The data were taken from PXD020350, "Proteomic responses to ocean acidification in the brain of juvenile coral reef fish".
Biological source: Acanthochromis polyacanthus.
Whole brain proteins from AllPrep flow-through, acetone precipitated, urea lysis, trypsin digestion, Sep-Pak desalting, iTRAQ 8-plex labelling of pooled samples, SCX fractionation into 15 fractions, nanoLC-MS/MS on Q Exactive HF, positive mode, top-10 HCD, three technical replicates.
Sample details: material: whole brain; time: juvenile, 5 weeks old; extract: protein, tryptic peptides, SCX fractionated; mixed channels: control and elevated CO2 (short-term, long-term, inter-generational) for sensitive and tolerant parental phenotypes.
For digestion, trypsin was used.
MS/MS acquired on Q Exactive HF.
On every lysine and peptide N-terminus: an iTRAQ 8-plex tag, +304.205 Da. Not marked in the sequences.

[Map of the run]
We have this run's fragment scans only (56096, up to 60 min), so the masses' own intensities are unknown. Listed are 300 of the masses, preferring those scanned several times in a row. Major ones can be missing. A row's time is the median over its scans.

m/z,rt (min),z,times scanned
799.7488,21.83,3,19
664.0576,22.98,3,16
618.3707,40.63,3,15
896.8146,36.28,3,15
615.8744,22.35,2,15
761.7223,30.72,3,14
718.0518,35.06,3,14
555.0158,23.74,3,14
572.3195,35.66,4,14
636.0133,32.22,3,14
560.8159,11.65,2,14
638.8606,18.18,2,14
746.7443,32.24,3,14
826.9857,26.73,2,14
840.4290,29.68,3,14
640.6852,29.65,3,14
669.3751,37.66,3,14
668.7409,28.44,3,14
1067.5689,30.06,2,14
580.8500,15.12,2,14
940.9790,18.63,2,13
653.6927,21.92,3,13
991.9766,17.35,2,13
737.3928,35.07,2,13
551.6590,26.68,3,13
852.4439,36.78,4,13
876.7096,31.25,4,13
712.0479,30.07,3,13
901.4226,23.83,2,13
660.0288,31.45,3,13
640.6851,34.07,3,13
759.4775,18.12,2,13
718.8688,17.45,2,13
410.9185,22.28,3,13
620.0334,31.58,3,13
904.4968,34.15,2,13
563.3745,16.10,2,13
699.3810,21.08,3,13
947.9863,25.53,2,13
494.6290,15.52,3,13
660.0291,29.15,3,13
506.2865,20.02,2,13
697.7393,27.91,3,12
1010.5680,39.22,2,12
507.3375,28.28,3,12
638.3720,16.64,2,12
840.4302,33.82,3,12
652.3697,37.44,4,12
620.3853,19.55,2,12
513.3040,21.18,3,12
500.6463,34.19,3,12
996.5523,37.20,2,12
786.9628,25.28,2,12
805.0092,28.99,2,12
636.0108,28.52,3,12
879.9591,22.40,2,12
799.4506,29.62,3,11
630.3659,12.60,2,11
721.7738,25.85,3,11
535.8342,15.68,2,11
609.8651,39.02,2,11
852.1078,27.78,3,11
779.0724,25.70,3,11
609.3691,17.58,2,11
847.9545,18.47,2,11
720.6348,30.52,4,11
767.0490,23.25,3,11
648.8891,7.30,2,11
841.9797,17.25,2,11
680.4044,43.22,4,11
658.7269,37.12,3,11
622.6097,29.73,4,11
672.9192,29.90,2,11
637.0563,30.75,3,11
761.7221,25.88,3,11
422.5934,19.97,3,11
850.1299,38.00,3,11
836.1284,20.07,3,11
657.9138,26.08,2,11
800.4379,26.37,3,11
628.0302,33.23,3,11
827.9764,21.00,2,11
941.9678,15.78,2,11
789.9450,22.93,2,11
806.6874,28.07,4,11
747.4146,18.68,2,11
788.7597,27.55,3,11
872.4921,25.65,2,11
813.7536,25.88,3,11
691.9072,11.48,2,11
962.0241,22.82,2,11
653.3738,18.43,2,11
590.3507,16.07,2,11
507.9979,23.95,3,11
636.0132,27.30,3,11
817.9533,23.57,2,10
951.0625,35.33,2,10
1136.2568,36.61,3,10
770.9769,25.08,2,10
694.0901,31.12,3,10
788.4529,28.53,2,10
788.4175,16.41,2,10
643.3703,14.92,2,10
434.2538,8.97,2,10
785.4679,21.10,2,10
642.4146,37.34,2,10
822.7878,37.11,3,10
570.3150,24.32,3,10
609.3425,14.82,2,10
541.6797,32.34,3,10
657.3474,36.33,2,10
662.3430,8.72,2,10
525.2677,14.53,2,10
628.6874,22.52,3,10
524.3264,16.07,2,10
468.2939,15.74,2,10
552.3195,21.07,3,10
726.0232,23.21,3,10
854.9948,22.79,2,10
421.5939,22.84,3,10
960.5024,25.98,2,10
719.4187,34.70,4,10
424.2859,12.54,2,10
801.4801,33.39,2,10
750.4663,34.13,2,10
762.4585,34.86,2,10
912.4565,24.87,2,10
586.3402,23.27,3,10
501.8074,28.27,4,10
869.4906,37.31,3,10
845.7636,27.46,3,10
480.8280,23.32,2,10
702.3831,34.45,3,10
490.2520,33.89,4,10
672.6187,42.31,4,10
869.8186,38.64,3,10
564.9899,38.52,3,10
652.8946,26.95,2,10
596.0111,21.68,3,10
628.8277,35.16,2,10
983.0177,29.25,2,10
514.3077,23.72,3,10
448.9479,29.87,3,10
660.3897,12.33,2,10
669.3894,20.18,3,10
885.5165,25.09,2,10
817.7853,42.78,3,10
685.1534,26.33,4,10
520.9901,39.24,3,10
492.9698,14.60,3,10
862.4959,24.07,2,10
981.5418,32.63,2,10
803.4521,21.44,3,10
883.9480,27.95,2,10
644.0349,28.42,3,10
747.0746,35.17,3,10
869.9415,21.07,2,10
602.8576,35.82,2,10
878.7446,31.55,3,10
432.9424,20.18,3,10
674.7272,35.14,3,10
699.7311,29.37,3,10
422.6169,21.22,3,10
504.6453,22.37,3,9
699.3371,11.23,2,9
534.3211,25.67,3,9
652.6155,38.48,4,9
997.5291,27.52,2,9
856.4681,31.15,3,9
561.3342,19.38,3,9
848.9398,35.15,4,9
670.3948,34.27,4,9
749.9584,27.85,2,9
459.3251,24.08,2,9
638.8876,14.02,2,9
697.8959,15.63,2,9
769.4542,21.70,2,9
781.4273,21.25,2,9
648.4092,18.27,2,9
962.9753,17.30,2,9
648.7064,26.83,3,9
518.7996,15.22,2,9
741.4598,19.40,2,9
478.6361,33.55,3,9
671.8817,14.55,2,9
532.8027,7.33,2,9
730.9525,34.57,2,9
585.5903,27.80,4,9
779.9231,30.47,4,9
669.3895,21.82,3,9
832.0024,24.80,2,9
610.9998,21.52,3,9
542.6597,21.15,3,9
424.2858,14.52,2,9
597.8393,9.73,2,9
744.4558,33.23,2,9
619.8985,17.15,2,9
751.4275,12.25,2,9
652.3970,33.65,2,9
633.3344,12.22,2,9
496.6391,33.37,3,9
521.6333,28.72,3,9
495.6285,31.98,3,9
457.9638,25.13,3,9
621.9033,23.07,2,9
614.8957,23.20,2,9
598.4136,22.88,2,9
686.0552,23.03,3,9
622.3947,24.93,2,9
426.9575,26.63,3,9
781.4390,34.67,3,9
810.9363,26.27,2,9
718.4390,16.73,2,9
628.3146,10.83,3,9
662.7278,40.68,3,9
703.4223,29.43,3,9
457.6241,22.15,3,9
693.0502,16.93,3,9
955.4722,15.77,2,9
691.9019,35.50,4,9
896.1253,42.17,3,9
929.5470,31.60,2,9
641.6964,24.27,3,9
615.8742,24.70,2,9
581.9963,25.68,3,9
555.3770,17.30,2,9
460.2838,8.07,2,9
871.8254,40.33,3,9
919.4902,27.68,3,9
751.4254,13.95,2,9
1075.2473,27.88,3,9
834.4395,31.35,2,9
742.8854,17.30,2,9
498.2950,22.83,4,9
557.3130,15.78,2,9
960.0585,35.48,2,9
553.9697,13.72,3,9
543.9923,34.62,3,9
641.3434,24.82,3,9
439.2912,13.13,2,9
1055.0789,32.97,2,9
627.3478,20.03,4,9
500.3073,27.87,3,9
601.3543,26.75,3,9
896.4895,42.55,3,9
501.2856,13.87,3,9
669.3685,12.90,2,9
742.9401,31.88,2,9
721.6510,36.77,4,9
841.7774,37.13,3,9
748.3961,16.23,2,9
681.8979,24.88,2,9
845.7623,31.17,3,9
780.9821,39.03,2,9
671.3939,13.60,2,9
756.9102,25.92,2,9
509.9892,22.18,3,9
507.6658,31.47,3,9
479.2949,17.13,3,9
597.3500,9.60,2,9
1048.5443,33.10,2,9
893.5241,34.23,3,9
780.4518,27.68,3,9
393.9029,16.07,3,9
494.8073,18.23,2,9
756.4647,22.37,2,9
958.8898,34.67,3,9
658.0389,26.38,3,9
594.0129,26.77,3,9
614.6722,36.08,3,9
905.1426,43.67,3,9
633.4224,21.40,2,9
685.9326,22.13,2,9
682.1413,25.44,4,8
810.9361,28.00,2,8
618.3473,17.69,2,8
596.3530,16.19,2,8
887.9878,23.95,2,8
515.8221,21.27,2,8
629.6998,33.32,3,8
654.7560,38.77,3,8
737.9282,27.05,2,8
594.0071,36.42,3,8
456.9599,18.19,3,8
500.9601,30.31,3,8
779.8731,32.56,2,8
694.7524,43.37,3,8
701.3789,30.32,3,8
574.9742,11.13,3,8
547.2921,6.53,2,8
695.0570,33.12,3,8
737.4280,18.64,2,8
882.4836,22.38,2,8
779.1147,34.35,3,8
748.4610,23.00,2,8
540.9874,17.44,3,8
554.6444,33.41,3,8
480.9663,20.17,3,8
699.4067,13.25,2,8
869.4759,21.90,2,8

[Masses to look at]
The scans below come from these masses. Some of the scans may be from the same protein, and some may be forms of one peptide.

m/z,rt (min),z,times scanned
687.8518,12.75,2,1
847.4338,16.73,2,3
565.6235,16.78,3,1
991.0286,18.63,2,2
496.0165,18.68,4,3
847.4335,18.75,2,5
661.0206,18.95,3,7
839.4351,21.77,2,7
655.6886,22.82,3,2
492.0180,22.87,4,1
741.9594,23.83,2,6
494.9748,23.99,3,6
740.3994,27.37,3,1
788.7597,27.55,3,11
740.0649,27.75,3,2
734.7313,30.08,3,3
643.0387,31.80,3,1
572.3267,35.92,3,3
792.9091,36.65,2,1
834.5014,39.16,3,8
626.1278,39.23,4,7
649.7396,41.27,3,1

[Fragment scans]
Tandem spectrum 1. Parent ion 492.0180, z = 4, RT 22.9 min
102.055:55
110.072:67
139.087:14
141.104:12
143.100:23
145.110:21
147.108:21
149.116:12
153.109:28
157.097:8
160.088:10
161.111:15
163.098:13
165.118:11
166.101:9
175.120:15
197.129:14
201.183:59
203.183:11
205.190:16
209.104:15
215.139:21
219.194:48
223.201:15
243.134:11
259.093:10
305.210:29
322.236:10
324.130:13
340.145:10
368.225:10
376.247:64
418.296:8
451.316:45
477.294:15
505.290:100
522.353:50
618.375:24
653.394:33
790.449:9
Fragment annotation:
451.316	y1
522.353	y2
653.394	y3
790.449	y4
376.247	b1
505.290	b2
618.375	b3
477.294	a2
209.104	int(AH)
215.139	int(EL-CO)
243.134	int(EL)
259.093	int(EE)
324.130	int(DAH)
340.145	int(AHM)
102.055	imm. E
110.072	imm. H
305.210	cleaved tag
Proposed peptide: AELEELDAHMAK - 99%

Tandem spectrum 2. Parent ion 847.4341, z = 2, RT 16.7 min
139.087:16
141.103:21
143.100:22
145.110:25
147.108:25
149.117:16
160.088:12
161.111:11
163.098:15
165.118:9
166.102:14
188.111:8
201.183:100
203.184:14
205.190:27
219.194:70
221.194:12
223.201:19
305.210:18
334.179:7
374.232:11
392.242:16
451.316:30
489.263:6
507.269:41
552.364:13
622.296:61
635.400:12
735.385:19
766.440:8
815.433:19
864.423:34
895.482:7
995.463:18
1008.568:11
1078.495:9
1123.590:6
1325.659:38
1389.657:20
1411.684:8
Fragment annotation:
451.316	y1
552.364	y2
392.242	b1
507.269	b2
622.296	b3
735.385	b4
864.423	b5
995.463	b6
635.400	y3-CH4SO
766.440	y4-CH4SO
895.482	y5-CH4SO
1008.568	y6-CH4SO
1123.590	y7-CH4SO
489.263	b2-H2O
1078.495	b7-CH4SO
815.433	prec-CH4SO²⁺
305.210	cleaved tag
Proposed peptide: SDDIEMM[+15.9949]TK - 95%

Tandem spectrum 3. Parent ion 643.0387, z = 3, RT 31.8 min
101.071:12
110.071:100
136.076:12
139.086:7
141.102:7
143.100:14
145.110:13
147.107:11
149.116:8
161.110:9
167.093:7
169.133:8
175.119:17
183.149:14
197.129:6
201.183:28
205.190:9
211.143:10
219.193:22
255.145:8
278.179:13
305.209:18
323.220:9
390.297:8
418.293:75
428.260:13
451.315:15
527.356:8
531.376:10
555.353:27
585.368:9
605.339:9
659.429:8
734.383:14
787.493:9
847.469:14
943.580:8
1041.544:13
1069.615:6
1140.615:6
Fragment annotation:
175.119	y1
605.339	y5
734.383	y6
847.469	y7
1041.544	y9
1140.615	y10
418.293	b1
531.376	b2
659.429	b3
787.493	b4
943.580	b6
255.145	y2-NH3
390.297	a1
101.071	imm. Q
110.071	imm. H
305.209	cleaved tag
Proposed peptide: ILQQVGHLEFVSPR - 99%

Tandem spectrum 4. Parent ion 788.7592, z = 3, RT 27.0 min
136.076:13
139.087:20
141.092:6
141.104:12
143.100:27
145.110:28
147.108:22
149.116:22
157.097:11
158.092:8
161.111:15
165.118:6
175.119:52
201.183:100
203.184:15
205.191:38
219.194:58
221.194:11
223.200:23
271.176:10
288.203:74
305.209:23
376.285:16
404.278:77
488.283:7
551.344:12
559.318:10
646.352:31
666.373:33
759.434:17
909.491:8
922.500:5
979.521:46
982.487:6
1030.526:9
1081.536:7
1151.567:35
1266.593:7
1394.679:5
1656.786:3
Fragment annotation: -
Proposed peptide: not identified
A peptide near this m/z would explain some peaks: VFDKDGNGYISAAELR/3 at m/z 788.43, with y1 175.119, y2 288.203, y4 488.283, y5 559.318, y6 646.352, b3 666.373, y7 759.434, y8 922.500, y9 979.521

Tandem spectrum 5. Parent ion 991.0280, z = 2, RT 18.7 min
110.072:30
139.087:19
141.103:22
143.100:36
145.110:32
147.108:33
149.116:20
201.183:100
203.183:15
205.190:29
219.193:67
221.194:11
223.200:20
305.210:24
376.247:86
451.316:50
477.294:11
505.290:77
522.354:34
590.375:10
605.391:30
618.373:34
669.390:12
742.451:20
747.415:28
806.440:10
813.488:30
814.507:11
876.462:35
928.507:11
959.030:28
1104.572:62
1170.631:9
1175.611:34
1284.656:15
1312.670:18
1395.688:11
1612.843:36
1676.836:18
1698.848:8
Compared with scan 1, this peptide measures about 16.00 Da heavier. The peaks in common include scan 1's b1, b2, b3, y1 and y2. Shifted by that mass: scan 1's y3 to 669.390, y4 to 806.440.
Fragment annotation:
451.316	y1
522.354	y2
669.390	y3
806.440	y4
376.247	b1
505.290	b2
618.373	b3
747.415	b4
876.462	b5
1104.572	b7
1175.611	b8
1312.670	b9
605.391	y3-CH4SO
742.451	y4-CH4SO
813.488	y5-CH4SO
928.507	y6-CH4SO
1170.631	y8-CH4SO
477.294	a2
590.375	a3
959.030	prec-CH4SO²⁺
110.072	imm. H
305.210	cleaved tag
Proposed peptide: AELEELDAHM[+15.9949]AK - 99%

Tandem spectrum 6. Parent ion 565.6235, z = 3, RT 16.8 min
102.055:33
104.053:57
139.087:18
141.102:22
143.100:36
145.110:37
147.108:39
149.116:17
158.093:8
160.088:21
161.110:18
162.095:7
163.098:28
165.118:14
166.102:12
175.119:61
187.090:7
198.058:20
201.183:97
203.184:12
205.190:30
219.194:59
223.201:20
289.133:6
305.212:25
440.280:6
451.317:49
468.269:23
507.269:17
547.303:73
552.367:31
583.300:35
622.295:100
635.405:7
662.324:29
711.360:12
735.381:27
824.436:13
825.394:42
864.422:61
Fragment annotation:
451.317	y1
552.367	y2
507.269	b2
622.295	b3
735.381	b4
864.422	b5
635.405	y3-CH4SO
102.055	imm. E
104.053	imm. M
305.212	cleaved tag
Proposed peptide: SDDIEMM[+15.9949]TK as its M+1 isotope - 65%; or SDDIEM[+15.9949]MTK as its M+1 isotope - 35%
The fragments leave the site open.

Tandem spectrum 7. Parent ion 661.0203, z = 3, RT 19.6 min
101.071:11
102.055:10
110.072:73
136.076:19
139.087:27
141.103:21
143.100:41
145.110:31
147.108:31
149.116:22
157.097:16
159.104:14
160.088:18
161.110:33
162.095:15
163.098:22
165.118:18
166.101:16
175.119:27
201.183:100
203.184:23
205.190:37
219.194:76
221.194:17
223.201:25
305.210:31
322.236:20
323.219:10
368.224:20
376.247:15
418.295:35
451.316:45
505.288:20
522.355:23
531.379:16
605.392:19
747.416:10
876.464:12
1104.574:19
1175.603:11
The same neutral mass as scan 5, at another charge. Shared peaks include that scan's b1, b2, b4, b5, b7, b8, y1 and y2.
Fragment annotation:
451.316	y1
522.355	y2
376.247	b1
505.288	b2
747.416	b4
876.464	b5
1104.574	b7
1175.603	b8
605.392	y3-CH4SO
102.055	imm. E
110.072	imm. H
305.210	cleaved tag
Proposed peptide: AELEELDAHM[+15.9949]AK - 99%

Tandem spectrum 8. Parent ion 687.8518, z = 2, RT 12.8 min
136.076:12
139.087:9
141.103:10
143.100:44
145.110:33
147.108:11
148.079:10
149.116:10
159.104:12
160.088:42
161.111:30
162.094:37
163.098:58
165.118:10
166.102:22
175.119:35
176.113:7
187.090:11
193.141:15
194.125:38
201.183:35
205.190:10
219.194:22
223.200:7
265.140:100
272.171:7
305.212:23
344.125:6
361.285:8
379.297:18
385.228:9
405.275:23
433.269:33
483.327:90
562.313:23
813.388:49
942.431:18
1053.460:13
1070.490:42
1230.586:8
Fragment annotation:
175.119	y1
813.388	y7
942.431	y8
433.269	b1
562.313	b2
405.275	a1
136.076	imm. Y
305.212	cleaved tag
Proposed peptide: QEPYSAGYR - 90%

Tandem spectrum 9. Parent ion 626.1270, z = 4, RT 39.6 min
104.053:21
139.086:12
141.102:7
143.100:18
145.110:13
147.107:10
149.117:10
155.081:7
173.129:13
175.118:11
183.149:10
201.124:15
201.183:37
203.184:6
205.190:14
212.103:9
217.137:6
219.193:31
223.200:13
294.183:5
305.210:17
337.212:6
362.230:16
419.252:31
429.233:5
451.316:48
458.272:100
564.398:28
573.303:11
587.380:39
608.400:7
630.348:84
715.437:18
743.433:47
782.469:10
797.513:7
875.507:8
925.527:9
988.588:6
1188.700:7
Fragment annotation:
175.118	y1
458.272	y4
573.303	y5
362.230	b1
419.252	b2
630.348	b4
743.433	b5
925.527	b7-H2O
715.437	a5
155.081	int(GP)
173.129	int(IS-CO)
201.124	int(IS)
212.103	int(PN)
429.233	int(SLID)
305.210	cleaved tag
Proposed peptide: GGPNIISLIDIVKDPVSR - 45%; or GGPNIISLLDIVKDPVSR - 45%
I/L variants: identical fragment masses.

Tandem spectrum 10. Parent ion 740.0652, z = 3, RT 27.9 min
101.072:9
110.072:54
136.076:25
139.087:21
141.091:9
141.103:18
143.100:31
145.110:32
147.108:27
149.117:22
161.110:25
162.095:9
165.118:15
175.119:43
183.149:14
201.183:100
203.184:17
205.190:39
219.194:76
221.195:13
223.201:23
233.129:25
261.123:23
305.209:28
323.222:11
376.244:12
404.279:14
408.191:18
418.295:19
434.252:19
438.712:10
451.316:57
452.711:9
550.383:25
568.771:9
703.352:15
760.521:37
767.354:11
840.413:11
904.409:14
Fragment annotation:
451.316	y1
550.383	y2
760.521	y4
434.252	b1
767.354	b4
904.409	b5
452.711	b5²⁺
703.352	b4-CH4SO
840.413	b5-CH4SO
408.191	int(PYF)
110.072	imm. H
136.076	imm. Y
305.209	cleaved tag
Proposed peptide: EAM[+15.9949]DHPYFFPIVK - 99%

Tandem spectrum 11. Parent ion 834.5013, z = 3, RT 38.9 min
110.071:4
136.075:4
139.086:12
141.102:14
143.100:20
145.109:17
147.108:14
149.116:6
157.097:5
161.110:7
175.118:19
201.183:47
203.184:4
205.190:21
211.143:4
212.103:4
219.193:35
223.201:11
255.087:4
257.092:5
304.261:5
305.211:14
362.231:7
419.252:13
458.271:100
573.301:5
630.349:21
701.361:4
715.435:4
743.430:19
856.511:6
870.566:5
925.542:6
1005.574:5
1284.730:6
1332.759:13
Fragment annotation:
175.118	y1
458.271	y4
573.301	y5
1005.574	y6
1332.759	y9
362.231	b1
419.252	b2
630.349	b4
743.430	b5
856.511	b6
1284.730	b10
925.542	b7-H2O
715.435	a5
212.103	int(PN)
305.211	cleaved tag
Proposed peptide: GGPNIISLIDIVKDPVSR - 50%; or GGPNIISLLDIVKDPVSR - 50%
I/L variants: identical fragment masses.

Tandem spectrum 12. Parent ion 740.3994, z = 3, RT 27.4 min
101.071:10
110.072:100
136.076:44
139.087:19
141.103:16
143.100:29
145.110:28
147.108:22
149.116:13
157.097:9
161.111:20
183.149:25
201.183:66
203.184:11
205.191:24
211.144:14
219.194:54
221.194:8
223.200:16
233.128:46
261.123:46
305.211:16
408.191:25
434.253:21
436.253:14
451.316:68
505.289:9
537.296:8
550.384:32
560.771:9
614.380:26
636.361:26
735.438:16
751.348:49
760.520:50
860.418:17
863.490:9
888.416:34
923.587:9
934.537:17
Fragment annotation:
451.316	y1
550.384	y2
760.520	y4
923.587	y5
434.253	b1
505.289	b2
888.416	b5
860.418	a5
408.191	int(PYF)
110.072	imm. H
136.076	imm. Y
305.211	cleaved tag
Proposed peptide: EAMDHPYFYPIVK as its M+1 isotope - 99%

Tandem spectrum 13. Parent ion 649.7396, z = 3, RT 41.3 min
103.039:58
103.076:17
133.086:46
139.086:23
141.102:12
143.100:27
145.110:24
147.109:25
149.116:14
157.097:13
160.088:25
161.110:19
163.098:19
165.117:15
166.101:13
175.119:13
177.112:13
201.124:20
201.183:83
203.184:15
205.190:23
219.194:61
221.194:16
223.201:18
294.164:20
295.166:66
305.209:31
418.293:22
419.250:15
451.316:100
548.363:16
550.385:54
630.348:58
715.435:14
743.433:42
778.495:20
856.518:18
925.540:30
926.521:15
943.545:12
Fragment annotation:
451.316	y1
550.385	y2
778.495	y4
419.250	b2
630.348	b4
743.433	b5
856.518	b6
943.545	b7
925.540	b7-H2O
926.521	b7-NH3
715.435	a5
305.209	cleaved tag
Proposed peptide: GGPNIISLIDIVK - 50%; or GGPNIISLLDIVK - 50%
I/L variants: identical fragment masses.

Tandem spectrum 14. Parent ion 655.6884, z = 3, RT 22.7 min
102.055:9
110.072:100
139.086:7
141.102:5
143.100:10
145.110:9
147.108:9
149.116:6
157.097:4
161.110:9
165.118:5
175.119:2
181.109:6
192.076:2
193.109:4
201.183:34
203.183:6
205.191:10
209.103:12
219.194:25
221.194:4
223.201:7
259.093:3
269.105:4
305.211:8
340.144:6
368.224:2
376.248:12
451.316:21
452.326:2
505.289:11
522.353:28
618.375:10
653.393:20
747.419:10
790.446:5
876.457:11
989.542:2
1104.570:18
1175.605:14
The same neutral mass as scan 1, at another charge and at about the same time. Recurring here: scan 1's b1, b2, b3, y1, y2, y3 and y4.
Fragment annotation:
451.316	y1
522.353	y2
653.393	y3
790.446	y4
376.248	b1
505.289	b2
618.375	b3
747.419	b4
876.457	b5
989.542	b6
1104.570	b7
1175.605	b8
181.109	int(AH-CO)
209.103	int(AH)
259.093	int(EE)
269.105	int(HM)
340.144	int(AHM)
102.055	imm. E
110.072	imm. H
305.211	cleaved tag
Proposed peptide: AELEELDAHMAK - 99%

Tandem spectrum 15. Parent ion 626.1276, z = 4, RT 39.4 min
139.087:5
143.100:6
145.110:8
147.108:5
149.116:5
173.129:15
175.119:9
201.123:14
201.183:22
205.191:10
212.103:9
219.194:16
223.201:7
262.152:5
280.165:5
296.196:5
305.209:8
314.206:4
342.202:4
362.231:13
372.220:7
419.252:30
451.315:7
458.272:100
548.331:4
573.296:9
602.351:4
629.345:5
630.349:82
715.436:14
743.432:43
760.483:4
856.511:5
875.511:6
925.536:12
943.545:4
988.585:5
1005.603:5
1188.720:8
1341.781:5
Fragment annotation:
175.119	y1
262.152	y2
458.272	y4
573.296	y5
1005.603	y6
362.231	b1
419.252	b2
630.349	b4
743.432	b5
856.511	b6
943.545	b7
988.585	y6-NH3
925.536	b7-H2O
602.351	a4
715.436	a5
173.129	int(IS-CO)
201.123	int(IS)
212.103	int(PN)
296.196	int(IIS-H2O)
314.206	int(IIS)
342.202	int(LID)
548.331	int(KD)
760.483	int(DIVK)
305.209	cleaved tag
Proposed peptide: GGPNIISLIDIVKDPVSR - 50%; or GGPNIISLLDIVKDPVSR - 50%
I/L variants: identical fragment masses.

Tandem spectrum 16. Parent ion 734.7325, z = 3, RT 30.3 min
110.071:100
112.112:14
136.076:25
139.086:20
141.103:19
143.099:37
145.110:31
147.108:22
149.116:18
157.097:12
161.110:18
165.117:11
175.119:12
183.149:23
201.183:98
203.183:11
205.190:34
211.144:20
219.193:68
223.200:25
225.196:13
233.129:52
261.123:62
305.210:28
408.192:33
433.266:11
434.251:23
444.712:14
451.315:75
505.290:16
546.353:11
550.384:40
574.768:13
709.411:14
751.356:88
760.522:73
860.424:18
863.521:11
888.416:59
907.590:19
Against scan 10, the neutral mass is about 16.00 Da lighter. Shared peaks include scan 10's b1, y1, y2 and y4. Moved by the same mass, divided by the ion's charge: scan 10's b4 to 751.356, b5 to 888.416, b5²⁺ to 444.712.
Fragment annotation:
451.315	y1
550.384	y2
760.522	y4
907.590	y5
434.251	b1
505.290	b2
751.356	b4
888.416	b5
444.712	b5²⁺
574.768	b7²⁺
860.424	a5
183.149	int(PI-CO)
211.144	int(PI)
233.129	int(PY-CO)
261.123	int(PY)
408.192	int(PYF)
110.071	imm. H
136.076	imm. Y
305.210	cleaved tag
Proposed peptide: EAMDHPYFFPIVK - 99%

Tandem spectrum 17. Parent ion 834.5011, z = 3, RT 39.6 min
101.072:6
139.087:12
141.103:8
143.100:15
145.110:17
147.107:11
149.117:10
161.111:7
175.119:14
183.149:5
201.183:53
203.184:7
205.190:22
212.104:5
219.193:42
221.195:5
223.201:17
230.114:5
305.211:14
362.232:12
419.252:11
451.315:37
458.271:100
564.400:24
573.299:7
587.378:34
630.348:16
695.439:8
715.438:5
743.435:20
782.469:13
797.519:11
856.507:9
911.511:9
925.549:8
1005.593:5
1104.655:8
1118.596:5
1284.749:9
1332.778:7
Fragment annotation:
175.119	y1
458.271	y4
573.299	y5
1005.593	y6
1104.655	y7
1332.778	y9
362.232	b1
419.252	b2
630.348	b4
743.435	b5
856.507	b6
1284.749	b10
925.549	b7-H2O
715.438	a5
305.211	cleaved tag
Proposed peptide: GGPNIISLIDIVKDPVSR - 50%; or GGPNIISLLDIVKDPVSR - 50%
I/L variants: identical fragment masses.

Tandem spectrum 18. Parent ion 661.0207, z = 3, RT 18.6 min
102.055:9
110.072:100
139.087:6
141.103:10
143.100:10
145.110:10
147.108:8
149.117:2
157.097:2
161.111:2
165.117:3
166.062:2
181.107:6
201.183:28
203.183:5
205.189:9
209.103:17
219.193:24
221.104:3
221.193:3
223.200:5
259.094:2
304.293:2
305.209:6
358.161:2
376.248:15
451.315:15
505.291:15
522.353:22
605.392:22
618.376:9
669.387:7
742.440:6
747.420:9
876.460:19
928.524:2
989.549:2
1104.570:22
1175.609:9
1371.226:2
Same neutral mass as scan 5, at another charge and at about the same time. Shared peaks include scan 5's b3, b4, b5, b7, b8, y1, y2 and y3.
Fragment annotation:
451.315	y1
522.353	y2
669.387	y3
376.248	b1
505.291	b2
618.376	b3
747.420	b4
876.460	b5
989.549	b6
1104.570	b7
1175.609	b8
605.392	y3-CH4SO
181.107	int(AH-CO)
209.103	int(AH)
259.094	int(EE)
358.161	int(ELD)
102.055	imm. E
110.072	imm. H
305.209	cleaved tag
Proposed peptide: AELEELDAHM[+15.9949]AK - 99%

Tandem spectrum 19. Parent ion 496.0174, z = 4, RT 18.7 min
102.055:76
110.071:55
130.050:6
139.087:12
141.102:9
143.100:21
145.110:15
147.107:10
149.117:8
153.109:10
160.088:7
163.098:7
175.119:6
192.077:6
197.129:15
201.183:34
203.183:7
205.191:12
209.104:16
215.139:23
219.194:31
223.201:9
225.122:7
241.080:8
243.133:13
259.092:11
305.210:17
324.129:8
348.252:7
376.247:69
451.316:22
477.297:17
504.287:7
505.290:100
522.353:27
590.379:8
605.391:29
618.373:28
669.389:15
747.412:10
The same neutral mass as scan 18, at another charge and at about the same time. Shared peaks include scan 18's b1, b2, b3, b4, y1, y2 and y3.
Fragment annotation:
451.316	y1
522.353	y2
669.389	y3
376.247	b1
505.290	b2
618.373	b3
747.412	b4
605.391	y3-CH4SO
348.252	a1
477.297	a2
590.379	a3
209.104	int(AH)
215.139	int(EL-CO)
225.122	int(EL-H2O)
241.080	int(EE-H2O)
243.133	int(EL)
259.092	int(EE)
324.129	int(DAH)
102.055	imm. E
110.071	imm. H
305.210	cleaved tag
Proposed peptide: AELEELDAHM[+15.9949]AK - 99%

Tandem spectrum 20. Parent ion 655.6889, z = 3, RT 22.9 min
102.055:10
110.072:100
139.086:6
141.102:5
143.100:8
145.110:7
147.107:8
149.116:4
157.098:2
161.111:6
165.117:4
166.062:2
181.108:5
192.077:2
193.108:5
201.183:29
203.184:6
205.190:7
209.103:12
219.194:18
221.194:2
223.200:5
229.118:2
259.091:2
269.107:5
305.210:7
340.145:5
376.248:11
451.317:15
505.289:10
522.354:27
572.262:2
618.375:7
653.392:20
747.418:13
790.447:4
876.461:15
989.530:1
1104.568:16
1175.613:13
Same precursor as scan 14 and at about the same time. Shared peaks include scan 14's b5, b6, b7, b8, y1, y2, y3 and y4.
Fragment annotation:
451.317	y1
522.354	y2
653.392	y3
790.447	y4
376.248	b1
505.289	b2
618.375	b3
747.418	b4
876.461	b5
989.530	b6
1104.568	b7
1175.613	b8
181.108	int(AH-CO)
209.103	int(AH)
229.118	int(LD)
259.091	int(EE)
269.107	int(HM)
340.145	int(AHM)
102.055	imm. E
110.072	imm. H
305.210	cleaved tag
Proposed peptide: AELEELDAHMAK - 99%

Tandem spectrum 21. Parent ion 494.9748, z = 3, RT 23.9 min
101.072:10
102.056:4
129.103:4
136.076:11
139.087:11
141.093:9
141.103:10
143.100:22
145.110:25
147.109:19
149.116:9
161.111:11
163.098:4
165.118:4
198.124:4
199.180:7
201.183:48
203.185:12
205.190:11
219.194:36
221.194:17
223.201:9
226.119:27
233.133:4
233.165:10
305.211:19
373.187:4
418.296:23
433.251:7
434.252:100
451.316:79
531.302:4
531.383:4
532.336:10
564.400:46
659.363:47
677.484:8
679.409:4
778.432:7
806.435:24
Fragment annotation:
451.316	y1
564.400	y2
677.484	y3
434.252	b1
531.302	b2
659.363	b3
806.435	b4
778.432	a4
198.124	int(PQ-CO)
226.119	int(PQ)
373.187	int(PQF)
101.072	imm. Q
102.056	imm. E
305.211	cleaved tag
Proposed peptide: EPQFIIK - 99%

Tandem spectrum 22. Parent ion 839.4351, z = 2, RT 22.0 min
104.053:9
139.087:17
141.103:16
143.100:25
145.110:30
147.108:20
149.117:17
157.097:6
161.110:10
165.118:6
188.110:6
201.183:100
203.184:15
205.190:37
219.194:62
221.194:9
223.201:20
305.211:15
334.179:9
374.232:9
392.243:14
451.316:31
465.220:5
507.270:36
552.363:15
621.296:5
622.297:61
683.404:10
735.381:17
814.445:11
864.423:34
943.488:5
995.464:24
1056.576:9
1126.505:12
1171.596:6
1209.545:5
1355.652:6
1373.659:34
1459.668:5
Compared with scan 2, the neutral mass is about 16.00 Da lighter. Shared peaks include that scan's b1, b2, b3, b4, b5, b6, y1 and y2.
Fragment annotation:
451.316	y1
552.363	y2
683.404	y3
814.445	y4
943.488	y5
1056.576	y6
1171.596	y7
392.243	b1
507.270	b2
622.297	b3
735.381	b4
864.423	b5
995.464	b6
1126.505	b7
1209.545	b8-H2O
104.053	imm. M
305.211	cleaved tag
Proposed peptide: SDDIEMMTK - 99%

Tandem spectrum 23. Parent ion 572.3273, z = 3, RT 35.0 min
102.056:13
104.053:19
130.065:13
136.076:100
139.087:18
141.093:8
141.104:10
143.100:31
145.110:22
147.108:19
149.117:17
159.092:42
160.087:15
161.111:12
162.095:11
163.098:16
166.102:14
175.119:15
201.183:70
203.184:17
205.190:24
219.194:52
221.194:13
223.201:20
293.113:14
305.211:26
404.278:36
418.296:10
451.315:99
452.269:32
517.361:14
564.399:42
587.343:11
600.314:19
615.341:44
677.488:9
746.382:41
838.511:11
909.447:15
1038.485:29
Fragment annotation:
451.315	y1
564.399	y2
677.488	y3
615.341	b2
746.382	b3
909.447	b4
1038.485	b5
587.343	a2
102.056	imm. E
104.053	imm. M
136.076	imm. Y
305.211	cleaved tag
Proposed peptide: FYMYEILK - 65%; or FYMYELLK - 35%
I/L variants: identical fragment masses.

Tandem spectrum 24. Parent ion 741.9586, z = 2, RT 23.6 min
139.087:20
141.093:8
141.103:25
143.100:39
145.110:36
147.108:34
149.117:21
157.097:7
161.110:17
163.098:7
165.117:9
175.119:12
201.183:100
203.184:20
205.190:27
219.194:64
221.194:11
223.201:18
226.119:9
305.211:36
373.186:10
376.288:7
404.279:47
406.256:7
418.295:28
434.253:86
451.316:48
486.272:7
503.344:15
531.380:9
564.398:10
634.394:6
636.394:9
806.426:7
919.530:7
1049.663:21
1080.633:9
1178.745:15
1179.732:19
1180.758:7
The same neutral mass as scan 21, at another charge and at about the same time. Recurring here: scan 21's b1, b4, y1 and y2.
Fragment annotation:
451.316	y1
564.398	y2
1049.663	y6
434.253	b1
806.426	b4
406.256	a1
373.186	int(PQF)
486.272	int(PQFI)
305.211	cleaved tag
Proposed peptide: EPQFIIK - 95%

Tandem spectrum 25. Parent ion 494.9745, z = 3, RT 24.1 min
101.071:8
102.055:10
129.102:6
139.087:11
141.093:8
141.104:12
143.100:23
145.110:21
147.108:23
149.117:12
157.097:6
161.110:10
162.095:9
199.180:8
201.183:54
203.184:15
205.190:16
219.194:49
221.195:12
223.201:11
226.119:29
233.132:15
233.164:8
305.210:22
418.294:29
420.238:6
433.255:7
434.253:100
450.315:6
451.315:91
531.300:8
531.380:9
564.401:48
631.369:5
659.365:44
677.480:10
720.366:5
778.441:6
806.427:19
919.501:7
Same precursor as scan 21 and at about the same time. Shared peaks include scan 21's b1, b2, b3, b4, y1, y2 and y3.
Fragment annotation:
451.315	y1
564.401	y2
677.480	y3
434.253	b1
531.300	b2
659.365	b3
806.427	b4
919.501	b5
631.369	a3
226.119	int(PQ)
101.071	imm. Q
102.055	imm. E
305.210	cleaved tag
Proposed peptide: EPQFIIK - 99%

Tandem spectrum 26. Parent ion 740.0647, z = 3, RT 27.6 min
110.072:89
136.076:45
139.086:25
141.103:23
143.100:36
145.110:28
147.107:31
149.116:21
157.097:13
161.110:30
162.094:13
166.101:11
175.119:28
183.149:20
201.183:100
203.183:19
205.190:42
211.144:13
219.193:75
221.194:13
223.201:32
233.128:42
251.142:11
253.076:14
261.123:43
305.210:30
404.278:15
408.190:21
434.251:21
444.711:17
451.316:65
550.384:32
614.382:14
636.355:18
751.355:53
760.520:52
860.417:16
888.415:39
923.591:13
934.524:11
Fragment annotation:
451.316	y1
550.384	y2
760.520	y4
434.251	b1
751.355	b4
888.415	b5
444.711	b5²⁺
860.417	a5
408.190	int(PYF)
110.072	imm. H
136.076	imm. Y
305.210	cleaved tag
Proposed peptide: EAMDHPYFYPIVK - 99%

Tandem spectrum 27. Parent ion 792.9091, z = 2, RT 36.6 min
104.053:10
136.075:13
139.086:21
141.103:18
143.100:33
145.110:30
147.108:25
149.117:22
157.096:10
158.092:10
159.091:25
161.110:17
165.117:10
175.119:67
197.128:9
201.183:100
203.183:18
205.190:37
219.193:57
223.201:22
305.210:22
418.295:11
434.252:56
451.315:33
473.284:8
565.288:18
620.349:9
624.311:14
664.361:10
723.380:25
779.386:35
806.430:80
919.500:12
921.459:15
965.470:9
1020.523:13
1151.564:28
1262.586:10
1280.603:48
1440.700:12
Fragment annotation:
175.119	y1
473.284	y4
620.349	y5
806.430	y6
921.459	y7
1020.523	y8
1151.564	y9
434.252	b1
565.288	b2
664.361	b3
779.386	b4
965.470	b5
158.092	y1-NH3
1280.603	b8-NH3
104.053	imm. M
159.091	imm. W
305.210	cleaved tag
Proposed peptide: EMVDWFNAIR - 99%

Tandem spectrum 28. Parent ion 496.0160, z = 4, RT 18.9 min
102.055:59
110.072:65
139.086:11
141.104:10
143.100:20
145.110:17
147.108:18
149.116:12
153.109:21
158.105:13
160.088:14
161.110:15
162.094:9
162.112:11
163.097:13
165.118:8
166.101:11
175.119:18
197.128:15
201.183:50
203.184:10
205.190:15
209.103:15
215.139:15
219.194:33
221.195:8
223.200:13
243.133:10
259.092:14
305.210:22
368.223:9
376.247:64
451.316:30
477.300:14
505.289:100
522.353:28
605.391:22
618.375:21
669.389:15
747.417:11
Same neutral mass as scan 7, in a different charge state. Shared peaks include scan 7's b1, b2, b4, y1 and y2.
Fragment annotation:
451.316	y1
522.353	y2
669.389	y3
376.247	b1
505.289	b2
618.375	b3
747.417	b4
605.391	y3-CH4SO
477.300	a2
102.055	imm. E
110.072	imm. H
305.210	cleaved tag
Proposed peptide: AELEELDAHM[+15.9949]AK - 99%

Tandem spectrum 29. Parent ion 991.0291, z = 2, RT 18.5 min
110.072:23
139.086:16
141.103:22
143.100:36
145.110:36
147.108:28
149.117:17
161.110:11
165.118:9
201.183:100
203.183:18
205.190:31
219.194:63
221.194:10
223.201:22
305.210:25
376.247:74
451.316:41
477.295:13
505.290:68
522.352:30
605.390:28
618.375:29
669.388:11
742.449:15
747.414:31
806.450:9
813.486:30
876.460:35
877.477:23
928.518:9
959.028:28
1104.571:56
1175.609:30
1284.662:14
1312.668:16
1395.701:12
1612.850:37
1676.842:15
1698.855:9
The same precursor as scan 5 and at about the same time. The peaks in common include that scan's b5, b7, b8, b9, y1, y2, y3 and y4.
Fragment annotation:
451.316	y1
522.352	y2
669.388	y3
806.450	y4
877.477	y5
376.247	b1
505.290	b2
618.375	b3
747.414	b4
876.460	b5
1104.571	b7
1175.609	b8
1312.668	b9
605.390	y3-CH4SO
742.449	y4-CH4SO
813.486	y5-CH4SO
928.518	y6-CH4SO
1395.701	b10-CH4SO
477.295	a2
1284.662	a9
959.028	prec-CH4SO²⁺
110.072	imm. H
305.210	cleaved tag
Proposed peptide: AELEELDAHM[+15.9949]AK - 99%

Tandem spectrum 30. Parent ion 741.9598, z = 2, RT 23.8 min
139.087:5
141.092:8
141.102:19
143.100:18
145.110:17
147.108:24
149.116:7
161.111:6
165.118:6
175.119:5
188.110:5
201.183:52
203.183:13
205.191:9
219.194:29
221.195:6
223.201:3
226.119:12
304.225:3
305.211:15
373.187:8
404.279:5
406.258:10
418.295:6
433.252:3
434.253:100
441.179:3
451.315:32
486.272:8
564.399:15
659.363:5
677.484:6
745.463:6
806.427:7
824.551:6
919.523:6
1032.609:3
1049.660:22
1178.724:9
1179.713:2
Same precursor as scan 24 and at about the same time. Recurring here: that scan's b1, b4, y1, y2 and y6.
Fragment annotation:
451.315	y1
564.399	y2
677.484	y3
824.551	y4
1049.660	y6
434.253	b1
659.363	b3
806.427	b4
919.523	b5
406.258	a1
226.119	int(PQ)
373.187	int(PQF)
486.272	int(PQFI)
305.211	cleaved tag
Proposed peptide: EPQFIIK - 99%

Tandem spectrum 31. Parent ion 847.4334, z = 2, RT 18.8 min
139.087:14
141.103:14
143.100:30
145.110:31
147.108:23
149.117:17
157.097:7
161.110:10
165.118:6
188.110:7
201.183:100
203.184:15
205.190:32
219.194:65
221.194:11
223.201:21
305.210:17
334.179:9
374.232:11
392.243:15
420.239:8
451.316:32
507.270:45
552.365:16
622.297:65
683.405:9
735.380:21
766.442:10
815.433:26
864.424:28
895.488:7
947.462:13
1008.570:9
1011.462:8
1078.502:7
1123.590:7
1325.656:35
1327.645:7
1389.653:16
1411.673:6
Same precursor as scan 2, but 2 min later. A modification may sit on another residue here, which would move the fragments between the two sites. Recurring here: that scan's b1, b2, b3, b4, b5, y1 and y2.
Fragment annotation:
451.316	y1
552.365	y2
683.405	y3
392.243	b1
507.270	b2
622.297	b3
735.380	b4
864.424	b5
1011.462	b6
766.442	y4-CH4SO
895.488	y5-CH4SO
1008.570	y6-CH4SO
1123.590	y7-CH4SO
947.462	b6-CH4SO
1078.502	b7-CH4SO
815.433	prec-CH4SO²⁺
305.210	cleaved tag
Proposed peptide: SDDIEM[+15.9949]MTK - 99%

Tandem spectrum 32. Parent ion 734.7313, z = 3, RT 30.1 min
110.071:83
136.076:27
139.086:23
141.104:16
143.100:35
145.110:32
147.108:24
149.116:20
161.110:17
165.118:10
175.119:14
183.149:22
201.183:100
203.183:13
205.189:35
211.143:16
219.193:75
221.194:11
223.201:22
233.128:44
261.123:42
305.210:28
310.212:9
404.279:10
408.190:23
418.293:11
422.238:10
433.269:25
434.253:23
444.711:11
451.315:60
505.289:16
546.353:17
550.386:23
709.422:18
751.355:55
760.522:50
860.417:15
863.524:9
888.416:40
The same precursor as scan 16 and at about the same time. Recurring here: that scan's b1, b2, b4, b5, b5²⁺, y1, y2 and y4.
Fragment annotation:
451.315	y1
550.386	y2
760.522	y4
434.253	b1
505.289	b2
751.355	b4
888.416	b5
444.711	b5²⁺
860.417	a5
310.212	int(PIV)
408.190	int(PYF)
110.071	imm. H
136.076	imm. Y
305.210	cleaved tag
Proposed peptide: EAMDHPYFFPIVK - 99%

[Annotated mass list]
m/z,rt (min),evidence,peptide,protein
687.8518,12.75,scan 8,QEPYSAGYR,ArfGAP with dual PH domains 1 (A0A3Q1FBF0)
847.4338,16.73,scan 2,SDDIEMM[+15.9949]TK,Amino acid transporter (A0A3Q1FP04)
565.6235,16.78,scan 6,SDDIEMM[+15.9949]TK as its M+1 isotope (site uncertain),Amino acid transporter (A0A3Q1FP04)
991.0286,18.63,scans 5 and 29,AELEELDAHM[+15.9949]AK,Amino acid transporter (A0A3Q1FP04)
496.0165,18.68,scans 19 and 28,AELEELDAHM[+15.9949]AK,Amino acid transporter (A0A3Q1FP04)
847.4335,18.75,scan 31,SDDIEM[+15.9949]MTK,Amino acid transporter (A0A3Q1FP04)
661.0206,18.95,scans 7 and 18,AELEELDAHM[+15.9949]AK,Amino acid transporter (A0A3Q1FP04)
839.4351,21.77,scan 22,SDDIEMMTK,Amino acid transporter (A0A3Q1FP04)
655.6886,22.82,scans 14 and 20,AELEELDAHMAK,Amino acid transporter (A0A3Q1FP04)
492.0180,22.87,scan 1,AELEELDAHMAK,Amino acid transporter (A0A3Q1FP04)
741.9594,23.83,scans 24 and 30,EPQFIIK,Amino acid transporter (A0A3Q1FP04)
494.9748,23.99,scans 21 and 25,EPQFIIK,Amino acid transporter (A0A3Q1FP04)
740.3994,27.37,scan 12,EAMDHPYFYPIVK as its M+1 isotope,a variant or close relative of non-specific serine/threonine protein kinase (A0A3Q1EN83)
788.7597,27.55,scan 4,unassigned,-
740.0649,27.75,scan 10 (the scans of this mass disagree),EAM[+15.9949]DHPYFFPIVK,non-specific serine/threonine protein kinase (A0A3Q1EN83)
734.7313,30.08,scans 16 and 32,EAMDHPYFFPIVK,non-specific serine/threonine protein kinase (A0A3Q1EN83)
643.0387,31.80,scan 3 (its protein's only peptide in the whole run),ILQQVGHLEFVSPR,Complement factor I-like (A0A3Q1EIQ7) (rests on one peptide)
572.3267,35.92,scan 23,FYMYEILK (I or L uncertain),non-specific serine/threonine protein kinase (A0A3Q1EN83)
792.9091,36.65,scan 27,EMVDWFNAIR,ArfGAP with dual PH domains 1 (A0A3Q1FBF0)
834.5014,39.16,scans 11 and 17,GGPNIISLIDIVKDPVSR (I or L uncertain),non-specific serine/threonine protein kinase (A0A3Q1EN83)
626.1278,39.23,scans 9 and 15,GGPNIISLIDIVKDPVSR (I or L uncertain),non-specific serine/threonine protein kinase (A0A3Q1EN83)
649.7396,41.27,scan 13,GGPNIISLIDIVK (I or L uncertain),non-specific serine/threonine protein kinase (A0A3Q1EN83)

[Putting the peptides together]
- Scans 1, 2, 5, 6, 7, 14, 18, 19, 20, 21, 22, 24, 25, 28, 29, 30 and 31: 3 peptides of Amino acid transporter (A0A3Q1FP04). These scans cover residues 225-231 and 499-519 of its 537 residues.
- Scans 8 and 27: 2 peptides of ArfGAP with dual PH domains 1 (A0A3Q1FBF0). These scans cover residues 127-135 and 220-229 of its 377 residues.
- Scans 9, 10, 11, 12, 13, 15, 16, 17, 23, 26 and 32: 5 peptides of non-specific serine/threonine protein kinase (A0A3Q1EN83) or of its close relatives.